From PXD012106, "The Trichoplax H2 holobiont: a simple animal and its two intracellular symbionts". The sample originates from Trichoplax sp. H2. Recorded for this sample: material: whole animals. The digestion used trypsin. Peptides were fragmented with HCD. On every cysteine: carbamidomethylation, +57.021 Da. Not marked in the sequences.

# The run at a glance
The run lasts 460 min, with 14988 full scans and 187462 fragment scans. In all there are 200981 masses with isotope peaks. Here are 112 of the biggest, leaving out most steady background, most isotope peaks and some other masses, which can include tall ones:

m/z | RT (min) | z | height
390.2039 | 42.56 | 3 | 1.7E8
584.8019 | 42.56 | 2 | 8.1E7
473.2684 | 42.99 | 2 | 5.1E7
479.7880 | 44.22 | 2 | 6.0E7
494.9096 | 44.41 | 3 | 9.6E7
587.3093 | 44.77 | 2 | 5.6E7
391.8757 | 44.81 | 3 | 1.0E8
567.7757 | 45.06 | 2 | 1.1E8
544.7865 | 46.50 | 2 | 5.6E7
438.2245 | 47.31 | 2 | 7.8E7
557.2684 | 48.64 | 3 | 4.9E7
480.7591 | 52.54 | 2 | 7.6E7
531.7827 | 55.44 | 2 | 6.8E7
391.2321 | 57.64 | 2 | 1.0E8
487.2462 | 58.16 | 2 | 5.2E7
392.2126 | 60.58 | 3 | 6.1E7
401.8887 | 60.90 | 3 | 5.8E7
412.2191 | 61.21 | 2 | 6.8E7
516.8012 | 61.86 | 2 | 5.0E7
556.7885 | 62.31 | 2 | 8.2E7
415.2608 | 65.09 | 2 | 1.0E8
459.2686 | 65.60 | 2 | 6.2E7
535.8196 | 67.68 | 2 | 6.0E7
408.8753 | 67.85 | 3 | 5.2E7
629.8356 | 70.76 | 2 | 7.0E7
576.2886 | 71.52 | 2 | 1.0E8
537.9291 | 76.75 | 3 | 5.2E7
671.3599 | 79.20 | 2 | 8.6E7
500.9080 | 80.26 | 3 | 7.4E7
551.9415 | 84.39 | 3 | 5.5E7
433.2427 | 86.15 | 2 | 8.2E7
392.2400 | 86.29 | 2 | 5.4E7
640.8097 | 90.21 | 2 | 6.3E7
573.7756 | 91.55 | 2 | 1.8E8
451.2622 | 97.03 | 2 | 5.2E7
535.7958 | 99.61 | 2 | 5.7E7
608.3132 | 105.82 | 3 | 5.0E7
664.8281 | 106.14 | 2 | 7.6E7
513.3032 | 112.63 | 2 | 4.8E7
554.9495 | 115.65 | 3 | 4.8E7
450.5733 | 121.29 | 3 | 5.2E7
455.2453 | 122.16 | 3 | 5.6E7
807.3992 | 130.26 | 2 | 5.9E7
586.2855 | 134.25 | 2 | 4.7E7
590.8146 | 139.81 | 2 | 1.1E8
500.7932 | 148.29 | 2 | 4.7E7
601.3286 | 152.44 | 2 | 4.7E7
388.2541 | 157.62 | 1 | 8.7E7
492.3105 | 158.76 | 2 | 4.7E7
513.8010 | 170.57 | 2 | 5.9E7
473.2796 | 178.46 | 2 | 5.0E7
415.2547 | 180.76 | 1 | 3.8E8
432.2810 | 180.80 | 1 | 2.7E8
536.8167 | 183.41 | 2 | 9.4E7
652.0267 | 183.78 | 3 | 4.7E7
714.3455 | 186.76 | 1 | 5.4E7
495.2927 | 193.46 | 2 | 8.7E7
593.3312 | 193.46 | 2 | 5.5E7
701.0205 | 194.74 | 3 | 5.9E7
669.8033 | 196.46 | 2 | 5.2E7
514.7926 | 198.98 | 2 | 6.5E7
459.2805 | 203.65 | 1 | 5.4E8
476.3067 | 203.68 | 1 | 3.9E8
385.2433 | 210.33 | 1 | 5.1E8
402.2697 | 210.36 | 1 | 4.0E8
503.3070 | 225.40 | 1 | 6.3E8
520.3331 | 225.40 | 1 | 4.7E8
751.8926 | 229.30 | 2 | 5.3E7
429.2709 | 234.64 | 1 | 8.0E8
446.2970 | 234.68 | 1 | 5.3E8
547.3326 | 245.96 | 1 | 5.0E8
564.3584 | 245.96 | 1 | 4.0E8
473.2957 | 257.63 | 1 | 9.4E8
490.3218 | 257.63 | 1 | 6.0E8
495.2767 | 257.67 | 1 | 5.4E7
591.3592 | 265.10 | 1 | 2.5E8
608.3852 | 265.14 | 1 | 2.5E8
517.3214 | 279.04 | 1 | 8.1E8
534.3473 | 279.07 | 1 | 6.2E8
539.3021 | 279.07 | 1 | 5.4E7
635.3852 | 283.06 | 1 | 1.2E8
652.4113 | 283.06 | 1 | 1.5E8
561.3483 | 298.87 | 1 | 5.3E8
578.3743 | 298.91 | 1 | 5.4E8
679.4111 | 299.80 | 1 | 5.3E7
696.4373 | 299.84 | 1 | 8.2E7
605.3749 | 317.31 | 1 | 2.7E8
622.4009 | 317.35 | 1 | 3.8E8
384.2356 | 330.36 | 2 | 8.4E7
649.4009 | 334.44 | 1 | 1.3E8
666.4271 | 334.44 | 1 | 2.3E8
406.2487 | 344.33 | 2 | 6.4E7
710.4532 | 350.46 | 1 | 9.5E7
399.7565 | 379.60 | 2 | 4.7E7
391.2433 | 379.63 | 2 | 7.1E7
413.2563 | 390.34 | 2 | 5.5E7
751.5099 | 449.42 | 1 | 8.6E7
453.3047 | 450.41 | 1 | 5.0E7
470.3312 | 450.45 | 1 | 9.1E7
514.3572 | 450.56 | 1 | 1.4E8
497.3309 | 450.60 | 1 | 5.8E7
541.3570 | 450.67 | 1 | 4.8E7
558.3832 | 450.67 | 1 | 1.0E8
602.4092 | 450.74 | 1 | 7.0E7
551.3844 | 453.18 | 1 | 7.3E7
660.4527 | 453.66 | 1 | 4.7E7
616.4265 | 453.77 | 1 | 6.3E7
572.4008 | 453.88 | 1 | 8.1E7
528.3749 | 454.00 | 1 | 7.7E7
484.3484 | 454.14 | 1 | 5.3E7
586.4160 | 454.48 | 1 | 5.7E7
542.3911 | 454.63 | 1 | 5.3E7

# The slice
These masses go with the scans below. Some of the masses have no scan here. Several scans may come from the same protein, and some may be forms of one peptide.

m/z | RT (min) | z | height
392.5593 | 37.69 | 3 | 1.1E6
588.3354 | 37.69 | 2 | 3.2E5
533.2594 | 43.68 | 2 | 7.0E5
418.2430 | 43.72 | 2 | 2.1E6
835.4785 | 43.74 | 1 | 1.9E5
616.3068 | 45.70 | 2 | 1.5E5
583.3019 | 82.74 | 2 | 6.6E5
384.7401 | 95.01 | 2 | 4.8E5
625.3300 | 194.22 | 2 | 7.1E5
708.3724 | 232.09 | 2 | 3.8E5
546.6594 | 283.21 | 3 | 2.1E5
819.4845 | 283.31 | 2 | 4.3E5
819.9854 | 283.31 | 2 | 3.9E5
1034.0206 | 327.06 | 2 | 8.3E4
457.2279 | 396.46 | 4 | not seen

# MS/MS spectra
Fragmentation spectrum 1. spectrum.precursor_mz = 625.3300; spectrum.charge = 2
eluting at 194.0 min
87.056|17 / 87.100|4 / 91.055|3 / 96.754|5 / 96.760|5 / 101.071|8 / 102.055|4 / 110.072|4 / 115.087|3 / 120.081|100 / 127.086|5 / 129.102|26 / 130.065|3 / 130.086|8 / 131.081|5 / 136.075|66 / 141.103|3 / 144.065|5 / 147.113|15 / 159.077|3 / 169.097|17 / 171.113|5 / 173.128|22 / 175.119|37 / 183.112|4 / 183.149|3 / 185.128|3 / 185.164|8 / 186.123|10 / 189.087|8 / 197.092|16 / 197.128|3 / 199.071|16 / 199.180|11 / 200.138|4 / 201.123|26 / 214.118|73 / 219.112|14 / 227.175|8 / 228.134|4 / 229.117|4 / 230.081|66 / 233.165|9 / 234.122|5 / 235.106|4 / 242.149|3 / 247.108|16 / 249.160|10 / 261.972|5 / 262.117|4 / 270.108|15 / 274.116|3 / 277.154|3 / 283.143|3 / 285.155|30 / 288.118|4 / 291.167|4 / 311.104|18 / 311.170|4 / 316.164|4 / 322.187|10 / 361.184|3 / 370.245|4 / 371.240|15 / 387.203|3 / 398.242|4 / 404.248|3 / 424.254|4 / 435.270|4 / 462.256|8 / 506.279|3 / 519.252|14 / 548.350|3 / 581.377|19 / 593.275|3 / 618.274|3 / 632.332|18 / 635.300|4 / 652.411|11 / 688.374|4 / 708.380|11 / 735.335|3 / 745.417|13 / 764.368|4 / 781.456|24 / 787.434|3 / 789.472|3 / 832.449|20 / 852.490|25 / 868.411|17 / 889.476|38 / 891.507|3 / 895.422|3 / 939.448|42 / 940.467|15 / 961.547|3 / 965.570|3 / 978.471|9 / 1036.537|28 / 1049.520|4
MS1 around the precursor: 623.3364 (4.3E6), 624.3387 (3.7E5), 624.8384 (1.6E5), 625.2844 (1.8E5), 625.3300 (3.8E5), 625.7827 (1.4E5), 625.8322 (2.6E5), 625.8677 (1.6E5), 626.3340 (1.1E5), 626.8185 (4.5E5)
Rank 1: VNFGSILNTER
Match probability: 0.99
Competing matches: -
Identified fragments: 87.056 [Imm-N], 102.055 [Imm-E], 120.081 [Imm-F], 175.119 [y1], 186.123 [a2], 197.092 [b2-17], 214.118 [b2], 361.184 [b3], 387.203 [y3-18], 519.252 [y4], 632.332 [y5], 745.417 [y6], 832.449 [y7], 889.476 [y8], 1036.537 [y9]

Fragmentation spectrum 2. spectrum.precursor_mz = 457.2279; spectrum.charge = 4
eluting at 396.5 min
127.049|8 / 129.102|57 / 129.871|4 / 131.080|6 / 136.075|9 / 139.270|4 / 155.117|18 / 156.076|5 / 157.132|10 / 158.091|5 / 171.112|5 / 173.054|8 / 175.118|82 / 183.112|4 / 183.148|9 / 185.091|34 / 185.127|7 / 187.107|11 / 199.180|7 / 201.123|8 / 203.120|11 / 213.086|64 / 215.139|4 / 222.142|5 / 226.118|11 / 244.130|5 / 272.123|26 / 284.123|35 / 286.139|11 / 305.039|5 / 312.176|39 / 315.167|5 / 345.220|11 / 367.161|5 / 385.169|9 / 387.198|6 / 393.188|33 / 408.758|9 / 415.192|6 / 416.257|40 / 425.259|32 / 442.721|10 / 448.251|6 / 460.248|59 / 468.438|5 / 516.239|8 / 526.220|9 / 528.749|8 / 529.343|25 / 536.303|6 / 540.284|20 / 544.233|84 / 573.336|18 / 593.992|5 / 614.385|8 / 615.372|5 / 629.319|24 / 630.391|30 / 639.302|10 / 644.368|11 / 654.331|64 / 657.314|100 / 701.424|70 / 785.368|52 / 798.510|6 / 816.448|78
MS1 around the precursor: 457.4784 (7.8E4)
Rank 1: EREELLGDVMNDIHR
Match probability: 0.99
Competing matches: -
Identified fragments: 158.091 [y1-17], 171.112 [LG internal], 173.054 [GD internal], 175.118 [y1], 272.123 [GDV internal], 286.139 [LGD internal], 312.176 [y2], 387.198 [a3], 393.188 [y6^2], 415.192 [b3], 425.259 [y3], 442.721 [y7^2], 516.239 [a4], 526.220 [b4-18], 528.749 [y9^2], 540.284 [y4], 544.233 [b4], 629.319 [a5], 639.302 [b5-18], 654.331 [y5], 657.314 [b5], 785.368 [y6]

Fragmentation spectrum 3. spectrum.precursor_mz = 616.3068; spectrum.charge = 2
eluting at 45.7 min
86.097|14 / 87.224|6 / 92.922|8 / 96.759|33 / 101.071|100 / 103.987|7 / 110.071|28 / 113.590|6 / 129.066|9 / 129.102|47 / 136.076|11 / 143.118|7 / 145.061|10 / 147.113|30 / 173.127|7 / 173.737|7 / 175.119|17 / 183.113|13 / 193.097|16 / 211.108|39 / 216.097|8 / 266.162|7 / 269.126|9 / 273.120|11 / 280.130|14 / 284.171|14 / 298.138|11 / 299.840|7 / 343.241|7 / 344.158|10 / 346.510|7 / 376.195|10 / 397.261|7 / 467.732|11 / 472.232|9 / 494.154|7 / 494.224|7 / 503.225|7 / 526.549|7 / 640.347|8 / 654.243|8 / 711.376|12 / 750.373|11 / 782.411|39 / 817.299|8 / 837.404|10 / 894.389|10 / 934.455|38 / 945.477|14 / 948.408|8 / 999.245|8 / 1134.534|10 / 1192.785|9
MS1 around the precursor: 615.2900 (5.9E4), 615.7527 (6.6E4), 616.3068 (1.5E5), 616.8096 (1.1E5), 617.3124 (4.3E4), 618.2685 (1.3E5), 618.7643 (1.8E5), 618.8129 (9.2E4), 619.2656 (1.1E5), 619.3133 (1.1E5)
Rank 1: ASQYAAENLHK
Match probability: 0.99
Competing matches: -
Identified fragments: 86.097 [Imm-L/I], 101.071 [Imm-Q], 110.071 [Imm-H], 129.102 [y1-18], 136.076 [Imm-Y], 147.113 [y1], 266.162 [y2-18], 269.126 [b3-18], 284.171 [y2], 397.261 [y3], 503.225 [b5-18], 640.347 [y5], 711.376 [y6], 782.411 [y7], 945.477 [y8]

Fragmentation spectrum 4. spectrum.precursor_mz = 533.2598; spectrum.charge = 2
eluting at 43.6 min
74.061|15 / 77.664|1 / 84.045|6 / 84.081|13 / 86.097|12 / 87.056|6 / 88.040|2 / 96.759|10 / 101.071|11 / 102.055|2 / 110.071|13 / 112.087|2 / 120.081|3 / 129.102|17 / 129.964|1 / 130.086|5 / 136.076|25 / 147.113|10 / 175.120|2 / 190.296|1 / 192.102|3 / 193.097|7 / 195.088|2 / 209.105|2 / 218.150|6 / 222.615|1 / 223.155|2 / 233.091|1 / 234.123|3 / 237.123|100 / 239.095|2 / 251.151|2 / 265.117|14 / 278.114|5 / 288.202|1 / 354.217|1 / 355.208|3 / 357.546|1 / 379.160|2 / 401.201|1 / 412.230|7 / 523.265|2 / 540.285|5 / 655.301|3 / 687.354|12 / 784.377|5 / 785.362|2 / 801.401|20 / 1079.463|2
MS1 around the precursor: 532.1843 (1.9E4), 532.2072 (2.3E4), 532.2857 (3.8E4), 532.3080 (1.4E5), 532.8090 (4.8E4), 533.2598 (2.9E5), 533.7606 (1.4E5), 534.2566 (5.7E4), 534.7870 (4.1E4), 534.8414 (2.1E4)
Rank 1: TYNFQGHAK
Match probability: 0.99
Competing matches: -
Identified fragments: 74.061 [a1], 84.045 [Imm-Q-17], 84.081 [Imm-K-17], 87.056 [Imm-N], 101.071 [Imm-Q], 110.071 [Imm-H], 120.081 [Imm-F], 129.102 [y1-18], 130.086 [y1-17], 136.076 [Imm-Y], 147.113 [y1], 195.088 [GH internal], 209.105 [HA internal], 218.150 [y2], 237.123 [a2], 265.117 [b2], 278.114 [YN internal], 355.208 [y3], 379.160 [b3], 401.201 [y7^2], 412.230 [y4], 523.265 [y5-17], 540.285 [y5], 687.354 [y6], 784.377 [y7-17], 801.401 [y7]

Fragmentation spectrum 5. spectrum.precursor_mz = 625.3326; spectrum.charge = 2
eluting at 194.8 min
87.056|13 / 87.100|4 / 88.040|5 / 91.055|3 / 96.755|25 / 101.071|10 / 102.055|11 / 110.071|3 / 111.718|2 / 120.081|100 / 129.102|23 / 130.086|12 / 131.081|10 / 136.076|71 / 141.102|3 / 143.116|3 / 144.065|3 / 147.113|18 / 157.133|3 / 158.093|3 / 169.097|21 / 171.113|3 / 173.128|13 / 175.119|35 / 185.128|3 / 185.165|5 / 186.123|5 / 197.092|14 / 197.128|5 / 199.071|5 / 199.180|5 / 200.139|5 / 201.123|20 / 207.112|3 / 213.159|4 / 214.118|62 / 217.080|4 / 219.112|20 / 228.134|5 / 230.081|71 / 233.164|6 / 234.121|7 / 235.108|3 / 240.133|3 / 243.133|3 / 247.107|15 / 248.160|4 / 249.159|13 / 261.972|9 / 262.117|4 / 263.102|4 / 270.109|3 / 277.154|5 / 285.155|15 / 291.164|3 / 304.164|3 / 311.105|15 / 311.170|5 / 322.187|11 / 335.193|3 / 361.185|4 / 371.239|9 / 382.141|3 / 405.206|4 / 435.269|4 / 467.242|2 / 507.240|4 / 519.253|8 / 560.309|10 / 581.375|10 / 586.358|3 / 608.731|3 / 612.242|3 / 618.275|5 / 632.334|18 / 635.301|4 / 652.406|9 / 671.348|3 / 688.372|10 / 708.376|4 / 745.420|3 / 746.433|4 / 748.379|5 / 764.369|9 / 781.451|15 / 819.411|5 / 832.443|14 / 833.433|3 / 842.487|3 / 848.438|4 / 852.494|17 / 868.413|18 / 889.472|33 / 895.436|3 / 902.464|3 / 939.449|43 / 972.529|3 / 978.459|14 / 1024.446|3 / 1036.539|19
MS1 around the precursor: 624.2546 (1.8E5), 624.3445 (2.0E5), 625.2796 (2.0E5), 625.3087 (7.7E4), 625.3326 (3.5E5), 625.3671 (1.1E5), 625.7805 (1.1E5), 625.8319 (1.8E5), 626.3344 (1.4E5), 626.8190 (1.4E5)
Same precursor as scan 1. The peaks in common include that scan's b3, y1, y4, y5, y6, y7, y8 and y9.
Rank 1: VNFGSILNTER
Match probability: 0.99
Competing matches: -
Identified fragments: 87.056 [Imm-N], 102.055 [Imm-E], 120.081 [Imm-F], 158.093 [y1-17], 175.119 [y1], 186.123 [a2], 197.092 [b2-17], 214.118 [b2], 304.164 [y2], 361.185 [b3], 405.206 [y3], 519.253 [y4], 632.334 [y5], 745.420 [y6], 832.443 [y7], 889.472 [y8], 1036.539 [y9]

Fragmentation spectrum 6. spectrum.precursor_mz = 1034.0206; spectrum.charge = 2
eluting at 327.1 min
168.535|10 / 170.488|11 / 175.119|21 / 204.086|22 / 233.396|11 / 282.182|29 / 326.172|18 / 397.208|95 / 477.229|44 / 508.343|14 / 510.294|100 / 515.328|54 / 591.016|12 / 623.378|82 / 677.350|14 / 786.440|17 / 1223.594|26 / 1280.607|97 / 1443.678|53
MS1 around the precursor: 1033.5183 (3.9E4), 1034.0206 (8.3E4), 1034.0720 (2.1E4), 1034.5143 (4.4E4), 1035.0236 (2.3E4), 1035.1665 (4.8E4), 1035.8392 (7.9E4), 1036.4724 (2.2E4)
Rank 1: unknown

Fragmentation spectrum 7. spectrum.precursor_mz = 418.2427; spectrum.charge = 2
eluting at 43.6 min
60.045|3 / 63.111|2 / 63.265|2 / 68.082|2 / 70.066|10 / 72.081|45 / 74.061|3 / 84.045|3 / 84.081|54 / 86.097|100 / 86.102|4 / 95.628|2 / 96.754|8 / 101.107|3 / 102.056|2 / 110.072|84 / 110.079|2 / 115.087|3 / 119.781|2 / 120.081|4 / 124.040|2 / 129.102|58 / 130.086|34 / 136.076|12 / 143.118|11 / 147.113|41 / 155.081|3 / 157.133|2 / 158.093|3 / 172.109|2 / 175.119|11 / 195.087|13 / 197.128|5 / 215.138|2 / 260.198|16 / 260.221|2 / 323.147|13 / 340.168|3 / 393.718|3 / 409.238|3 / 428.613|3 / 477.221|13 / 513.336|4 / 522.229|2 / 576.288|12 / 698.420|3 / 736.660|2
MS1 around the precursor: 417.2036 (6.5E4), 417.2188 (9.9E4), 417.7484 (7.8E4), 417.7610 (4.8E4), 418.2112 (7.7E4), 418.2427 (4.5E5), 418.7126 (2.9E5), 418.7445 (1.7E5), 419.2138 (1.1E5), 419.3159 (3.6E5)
Rank 1: HGGAPGVLK
Match probability: 0.99
Competing matches: -
Identified fragments: 70.066 [Imm-P], 72.081 [Imm-V], 84.081 [Imm-K-17], 86.097 [Imm-L/I], 101.107 [Imm-K], 110.072 [Imm-H], 129.102 [y1-18], 130.086 [y1-17], 147.113 [y1], 155.081 [PG internal], 195.087 [b2], 260.198 [y2], 323.147 [b4], 409.238 [parent-18^2], 477.221 [b6], 513.336 [y5], 576.288 [b7], 698.420 [y8]

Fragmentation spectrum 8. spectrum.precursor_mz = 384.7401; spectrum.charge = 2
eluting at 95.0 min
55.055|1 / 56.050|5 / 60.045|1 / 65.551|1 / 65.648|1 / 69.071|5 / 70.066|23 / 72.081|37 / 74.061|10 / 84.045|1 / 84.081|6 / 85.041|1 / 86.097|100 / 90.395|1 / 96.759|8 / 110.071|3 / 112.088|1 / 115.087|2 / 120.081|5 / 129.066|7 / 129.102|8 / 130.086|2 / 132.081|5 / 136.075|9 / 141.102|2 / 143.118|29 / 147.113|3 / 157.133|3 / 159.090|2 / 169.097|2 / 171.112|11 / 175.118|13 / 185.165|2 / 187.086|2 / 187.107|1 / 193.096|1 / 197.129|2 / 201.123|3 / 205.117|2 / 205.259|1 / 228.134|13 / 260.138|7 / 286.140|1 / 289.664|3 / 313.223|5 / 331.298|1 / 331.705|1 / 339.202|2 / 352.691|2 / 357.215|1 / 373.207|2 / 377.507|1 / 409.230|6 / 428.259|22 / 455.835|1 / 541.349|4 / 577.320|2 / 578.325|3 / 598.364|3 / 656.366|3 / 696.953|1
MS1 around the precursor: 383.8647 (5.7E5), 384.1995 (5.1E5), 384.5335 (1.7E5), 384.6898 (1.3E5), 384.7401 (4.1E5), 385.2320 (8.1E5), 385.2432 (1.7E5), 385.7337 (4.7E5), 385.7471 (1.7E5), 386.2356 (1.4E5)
Rank 1: AVGIPVGR
Match probability: 0.85
Competing matches: -
Identified fragments: 70.066 [Imm-P], 72.081 [Imm-V], 86.097 [Imm-L/I], 112.088 [Imm-R-17], 143.118 [a2], 171.112 [b2], 175.118 [y1], 197.129 [PV internal], 228.134 [b3], 428.259 [y4], 541.349 [y5], 598.364 [y6]

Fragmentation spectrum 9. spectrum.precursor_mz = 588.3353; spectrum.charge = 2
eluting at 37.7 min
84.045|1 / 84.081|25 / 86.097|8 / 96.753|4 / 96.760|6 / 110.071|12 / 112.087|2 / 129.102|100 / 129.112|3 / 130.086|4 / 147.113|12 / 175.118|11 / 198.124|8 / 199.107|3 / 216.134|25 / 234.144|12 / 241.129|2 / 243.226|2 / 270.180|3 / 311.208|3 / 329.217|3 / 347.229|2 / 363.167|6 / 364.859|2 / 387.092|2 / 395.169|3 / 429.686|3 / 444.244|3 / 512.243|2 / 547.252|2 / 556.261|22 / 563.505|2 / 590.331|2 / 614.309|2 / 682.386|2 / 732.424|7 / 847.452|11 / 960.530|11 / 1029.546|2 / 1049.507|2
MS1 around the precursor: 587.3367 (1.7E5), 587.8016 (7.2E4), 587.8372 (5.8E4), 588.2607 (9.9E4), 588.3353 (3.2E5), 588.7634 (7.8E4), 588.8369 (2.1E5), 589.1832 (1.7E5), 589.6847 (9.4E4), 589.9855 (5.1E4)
Rank 1: SKLDKQELSK
Match probability: 0.99
Competing matches: -
Identified fragments: 84.045 [Imm-E-18], 84.081 [Imm-K-17], 86.097 [Imm-L/I], 129.102 [y1-18], 130.086 [y1-17], 147.113 [y1], 198.124 [b2-18], 199.107 [b2-17], 216.134 [b2], 234.144 [y2], 311.208 [b3-18], 329.217 [b3], 347.229 [y3], 444.244 [b4], 682.386 [b6-18], 732.424 [y6], 847.452 [y7], 960.530 [y8], 1029.546 [b9]

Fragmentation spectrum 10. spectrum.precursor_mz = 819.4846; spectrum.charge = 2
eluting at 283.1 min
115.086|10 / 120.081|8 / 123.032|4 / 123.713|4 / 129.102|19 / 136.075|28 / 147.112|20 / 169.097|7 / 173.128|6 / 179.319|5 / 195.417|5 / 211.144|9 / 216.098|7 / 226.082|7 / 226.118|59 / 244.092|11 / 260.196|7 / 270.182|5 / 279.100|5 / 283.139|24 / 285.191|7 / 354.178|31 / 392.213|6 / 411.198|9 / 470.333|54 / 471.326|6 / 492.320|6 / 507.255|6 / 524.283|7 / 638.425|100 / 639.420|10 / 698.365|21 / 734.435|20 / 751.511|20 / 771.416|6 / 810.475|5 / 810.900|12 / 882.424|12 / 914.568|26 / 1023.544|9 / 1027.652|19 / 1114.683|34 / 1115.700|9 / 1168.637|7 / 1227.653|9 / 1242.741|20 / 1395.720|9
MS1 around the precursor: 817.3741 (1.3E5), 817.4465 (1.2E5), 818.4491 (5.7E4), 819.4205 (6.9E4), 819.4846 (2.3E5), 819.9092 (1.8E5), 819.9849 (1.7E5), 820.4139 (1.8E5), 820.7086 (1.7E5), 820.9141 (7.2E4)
Rank 1: IGPQQSLYIPAPLLK
Match probability: 0.99
Competing matches: -
Identified fragments: 129.102 [y1-18], 136.075 [Imm-Y], 147.112 [y1], 169.097 [PA internal], 211.144 [IP internal], 216.098 [QS internal], 226.118 [PQ internal], 260.196 [y2], 283.139 [GPQ internal], 354.178 [PQQ internal], 411.198 [GPQQ internal], 470.333 [y4], 492.320 [PAPLL internal], 507.255 [b5-17], 524.283 [b5], 638.425 [y6], 734.435 [y13^2], 751.511 [y7], 810.475 [parent-18^2], 914.568 [y8], 1027.652 [y9], 1114.683 [y10], 1168.637 [b11], 1242.741 [y11]

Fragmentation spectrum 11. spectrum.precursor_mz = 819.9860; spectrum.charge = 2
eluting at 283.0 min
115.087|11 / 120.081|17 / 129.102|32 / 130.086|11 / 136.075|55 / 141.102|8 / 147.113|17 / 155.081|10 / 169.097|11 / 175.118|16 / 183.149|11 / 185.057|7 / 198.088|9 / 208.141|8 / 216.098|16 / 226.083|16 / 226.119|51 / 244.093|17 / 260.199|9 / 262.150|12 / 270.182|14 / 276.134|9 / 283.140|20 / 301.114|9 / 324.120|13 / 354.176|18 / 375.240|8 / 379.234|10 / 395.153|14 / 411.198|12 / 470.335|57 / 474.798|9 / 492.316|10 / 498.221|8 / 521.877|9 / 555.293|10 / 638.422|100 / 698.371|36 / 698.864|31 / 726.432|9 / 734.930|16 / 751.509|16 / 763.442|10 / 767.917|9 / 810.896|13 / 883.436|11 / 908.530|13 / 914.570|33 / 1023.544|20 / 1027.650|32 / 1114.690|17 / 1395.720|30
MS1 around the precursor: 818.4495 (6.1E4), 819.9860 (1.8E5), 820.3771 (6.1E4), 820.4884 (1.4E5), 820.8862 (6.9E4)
Rank 1: IGPQQSLYIPAPLLK as its M+1 isotope
Match probability: 0.95
Competing matches: -
Identified fragments: 129.102 [y1-18], 130.086 [y1-17], 136.075 [Imm-Y], 147.113 [y1], 260.199 [y2], 283.140 [GPQ internal], 354.176 [PQQ internal], 379.234 [IPAP internal], 411.198 [GPQQ internal], 470.335 [y4], 492.316 [PAPLL internal], 638.422 [y6], 751.509 [y7], 914.570 [y8], 1027.650 [y9], 1114.690 [y10]

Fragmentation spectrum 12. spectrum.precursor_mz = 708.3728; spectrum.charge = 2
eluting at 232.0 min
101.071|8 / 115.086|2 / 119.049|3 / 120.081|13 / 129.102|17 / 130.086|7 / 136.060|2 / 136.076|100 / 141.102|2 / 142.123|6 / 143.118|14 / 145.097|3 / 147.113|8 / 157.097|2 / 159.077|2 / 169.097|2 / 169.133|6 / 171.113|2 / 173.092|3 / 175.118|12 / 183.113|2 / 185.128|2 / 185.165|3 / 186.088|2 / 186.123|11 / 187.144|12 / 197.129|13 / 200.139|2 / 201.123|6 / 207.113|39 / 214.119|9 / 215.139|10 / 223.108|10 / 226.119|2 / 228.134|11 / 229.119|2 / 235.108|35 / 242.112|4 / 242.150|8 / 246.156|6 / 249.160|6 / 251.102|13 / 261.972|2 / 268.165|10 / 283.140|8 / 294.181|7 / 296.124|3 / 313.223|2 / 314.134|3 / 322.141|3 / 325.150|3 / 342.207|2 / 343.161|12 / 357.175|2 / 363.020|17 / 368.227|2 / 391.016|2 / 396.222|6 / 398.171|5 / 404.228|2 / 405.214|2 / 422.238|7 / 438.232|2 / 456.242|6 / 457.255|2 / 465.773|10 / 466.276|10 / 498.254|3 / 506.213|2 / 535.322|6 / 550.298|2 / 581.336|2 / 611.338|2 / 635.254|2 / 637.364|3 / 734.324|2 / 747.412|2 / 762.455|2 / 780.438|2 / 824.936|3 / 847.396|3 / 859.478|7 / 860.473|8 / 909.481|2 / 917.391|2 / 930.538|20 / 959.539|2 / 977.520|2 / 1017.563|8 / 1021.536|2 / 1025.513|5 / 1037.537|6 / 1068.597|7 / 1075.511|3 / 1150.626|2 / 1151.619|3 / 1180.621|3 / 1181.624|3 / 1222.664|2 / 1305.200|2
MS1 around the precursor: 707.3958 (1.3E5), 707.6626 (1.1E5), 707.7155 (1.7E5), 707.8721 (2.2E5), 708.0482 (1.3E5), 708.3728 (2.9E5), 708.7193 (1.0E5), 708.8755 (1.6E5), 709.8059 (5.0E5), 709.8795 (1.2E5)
Rank 1: YAYSPANIIQFK as its M+1 isotope
Match probability: 0.90
Competing matches: -
Identified fragments: 101.071 [Imm-Q], 120.081 [Imm-F], 129.102 [y1-18], 130.086 [y1-17], 136.076 [Imm-Y], 141.102 [PA-28 internal], 147.113 [y1], 169.097 [PA internal], 186.088 [AN internal], 200.139 [NI-28 internal], 207.113 [a2], 223.108 [YS-28 internal], 228.134 [NI internal], 235.108 [b2], 242.150 [IQ internal], 251.102 [YS internal], 283.140 [PAN internal], 294.181 [y2], 322.141 [AYS internal], 396.222 [PANI internal], 398.171 [b3], 404.228 [y3-18], 405.214 [y3-17], 422.238 [y3], 457.255 [y8-17^2], 465.773 [y8^2], 466.276 [y8^2 13C], 535.322 [y4], 637.364 [PANIIQ internal], 762.455 [y6], 930.538 [y8], 1017.563 [y9], 1180.621 [y10], 1181.624 [y10 13C]

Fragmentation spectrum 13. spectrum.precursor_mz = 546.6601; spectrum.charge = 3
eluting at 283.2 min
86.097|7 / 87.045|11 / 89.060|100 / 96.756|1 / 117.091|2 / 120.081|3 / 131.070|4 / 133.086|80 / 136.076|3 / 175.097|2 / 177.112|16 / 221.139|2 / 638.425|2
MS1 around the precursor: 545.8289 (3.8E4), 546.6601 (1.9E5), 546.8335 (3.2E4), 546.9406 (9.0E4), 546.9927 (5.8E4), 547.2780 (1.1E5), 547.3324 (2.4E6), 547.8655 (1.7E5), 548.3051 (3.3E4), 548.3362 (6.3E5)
Rank 1: IGPQQSLYIPAPLLK
Match probability: 0.60
Competing matches: -
Identified fragments: 86.097 [Imm-L/I], 136.076 [Imm-Y], 638.425 [y6]

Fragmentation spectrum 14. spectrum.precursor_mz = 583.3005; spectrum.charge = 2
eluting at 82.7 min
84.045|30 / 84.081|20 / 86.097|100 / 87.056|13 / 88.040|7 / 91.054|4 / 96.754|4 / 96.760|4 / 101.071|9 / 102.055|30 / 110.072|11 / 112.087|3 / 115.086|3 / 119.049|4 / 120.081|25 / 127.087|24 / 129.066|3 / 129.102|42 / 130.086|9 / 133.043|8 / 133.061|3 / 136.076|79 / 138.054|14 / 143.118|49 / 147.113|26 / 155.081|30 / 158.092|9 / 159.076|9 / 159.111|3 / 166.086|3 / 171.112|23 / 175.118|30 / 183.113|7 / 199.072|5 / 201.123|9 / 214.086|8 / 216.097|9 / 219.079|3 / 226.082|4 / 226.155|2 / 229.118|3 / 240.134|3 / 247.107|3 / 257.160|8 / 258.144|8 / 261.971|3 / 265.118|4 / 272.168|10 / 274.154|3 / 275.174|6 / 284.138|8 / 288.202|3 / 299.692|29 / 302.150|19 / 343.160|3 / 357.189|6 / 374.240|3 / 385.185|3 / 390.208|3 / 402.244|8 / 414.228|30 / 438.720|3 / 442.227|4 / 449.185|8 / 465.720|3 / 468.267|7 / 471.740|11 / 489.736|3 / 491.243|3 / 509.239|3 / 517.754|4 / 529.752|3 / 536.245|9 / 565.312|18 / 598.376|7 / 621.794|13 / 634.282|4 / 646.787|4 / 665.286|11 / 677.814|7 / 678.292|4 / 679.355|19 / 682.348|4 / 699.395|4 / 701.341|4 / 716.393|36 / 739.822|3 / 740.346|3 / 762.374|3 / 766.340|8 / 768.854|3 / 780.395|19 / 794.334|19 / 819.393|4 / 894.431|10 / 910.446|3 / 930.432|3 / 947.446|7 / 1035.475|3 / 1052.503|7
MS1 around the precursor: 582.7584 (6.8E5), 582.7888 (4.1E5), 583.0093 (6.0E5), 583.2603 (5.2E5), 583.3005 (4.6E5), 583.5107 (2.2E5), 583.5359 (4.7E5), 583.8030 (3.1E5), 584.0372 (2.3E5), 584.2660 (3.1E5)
Rank 1: LGTNTNYNIR
Match probability: 0.99
Competing matches: -
Identified fragments: 86.097 [Imm-L/I], 87.056 [Imm-N], 112.087 [Imm-R-17], 136.076 [Imm-Y], 143.118 [a2], 158.092 [y1-17], 171.112 [b2], 175.118 [y1], 288.202 [y2], 402.244 [y3], 438.720 [y7-18^2], 489.736 [y8-17^2], 517.754 [y9-18^2], 565.312 [y4], 679.355 [y5], 780.395 [y6], 894.431 [y7], 1035.475 [y9-17], 1052.503 [y9]
Probable second peptide in the scan: GPFM[+15.9949]PSSAVQK [z=2] - 147.113 [y1], 155.081 [b2], 302.150 [b3], 374.240 [y3], 449.185 [b4], 716.393 [y7]

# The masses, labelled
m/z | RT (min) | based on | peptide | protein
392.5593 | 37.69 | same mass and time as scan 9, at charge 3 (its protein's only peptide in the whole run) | SKLDKQELSK | EH domain-containing protein (B3S9M3) (rests on one peptide)
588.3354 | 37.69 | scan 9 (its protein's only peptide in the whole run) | SKLDKQELSK | EH domain-containing protein (B3S9M3) (rests on one peptide)
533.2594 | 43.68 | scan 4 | TYNFQGHAK | Uncharacterized protein (B3RU74)
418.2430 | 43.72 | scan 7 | HGGAPGVLK | Uncharacterized protein (B3RU74)
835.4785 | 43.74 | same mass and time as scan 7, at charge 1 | HGGAPGVLK | Uncharacterized protein (B3RU74)
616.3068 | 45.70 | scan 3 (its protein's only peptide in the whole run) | ASQYAAENLHK | PPM-type phosphatase domain-containing protein (B3RZR4) (rests on one peptide)
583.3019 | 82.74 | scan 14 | LGTNTNYNIR | Golgi SNAP receptor complex member 1 (B3S558)
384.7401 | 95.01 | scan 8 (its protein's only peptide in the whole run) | AVGIPVGR | phosphatidate phosphatase (B3SA39) (rests on one peptide)
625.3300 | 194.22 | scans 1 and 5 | VNFGSILNTER | Uncharacterized protein (B3RU74)
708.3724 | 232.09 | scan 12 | YAYSPANIIQFK as its M+1 isotope | Gamma-butyrobetaine dioxygenase (B3RWF9)
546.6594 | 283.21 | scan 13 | IGPQQSLYIPAPLLK (uncertain) | Uncharacterized protein (B3RU74), if the peptide is right
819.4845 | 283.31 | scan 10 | IGPQQSLYIPAPLLK | Uncharacterized protein (B3RU74)
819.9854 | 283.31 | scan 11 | IGPQQSLYIPAPLLK as its M+1 isotope | Uncharacterized protein (B3RU74)
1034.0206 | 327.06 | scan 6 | no label | -
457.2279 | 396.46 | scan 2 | EREELLGDVMNDIHR | Golgi SNAP receptor complex member 1 (B3S558)

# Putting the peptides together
- Scans 1, 4, 5, 7, 10 and 11: 4 peptides of Uncharacterized protein (TRIADDRAFT_1215, B3RU74, Trichoplax adhaerens). These scans cover residues 189-206, 418-428 and 518-532 of its 543 residues. Scan 13 may belong here too.
- Scans 2 and 14: 2 peptides of Golgi SNAP receptor complex member 1 (TRIADDRAFT_50669, B3S558, Trichoplax adhaerens). These scans cover residues 34-43 and 132-146 of its 248 residues.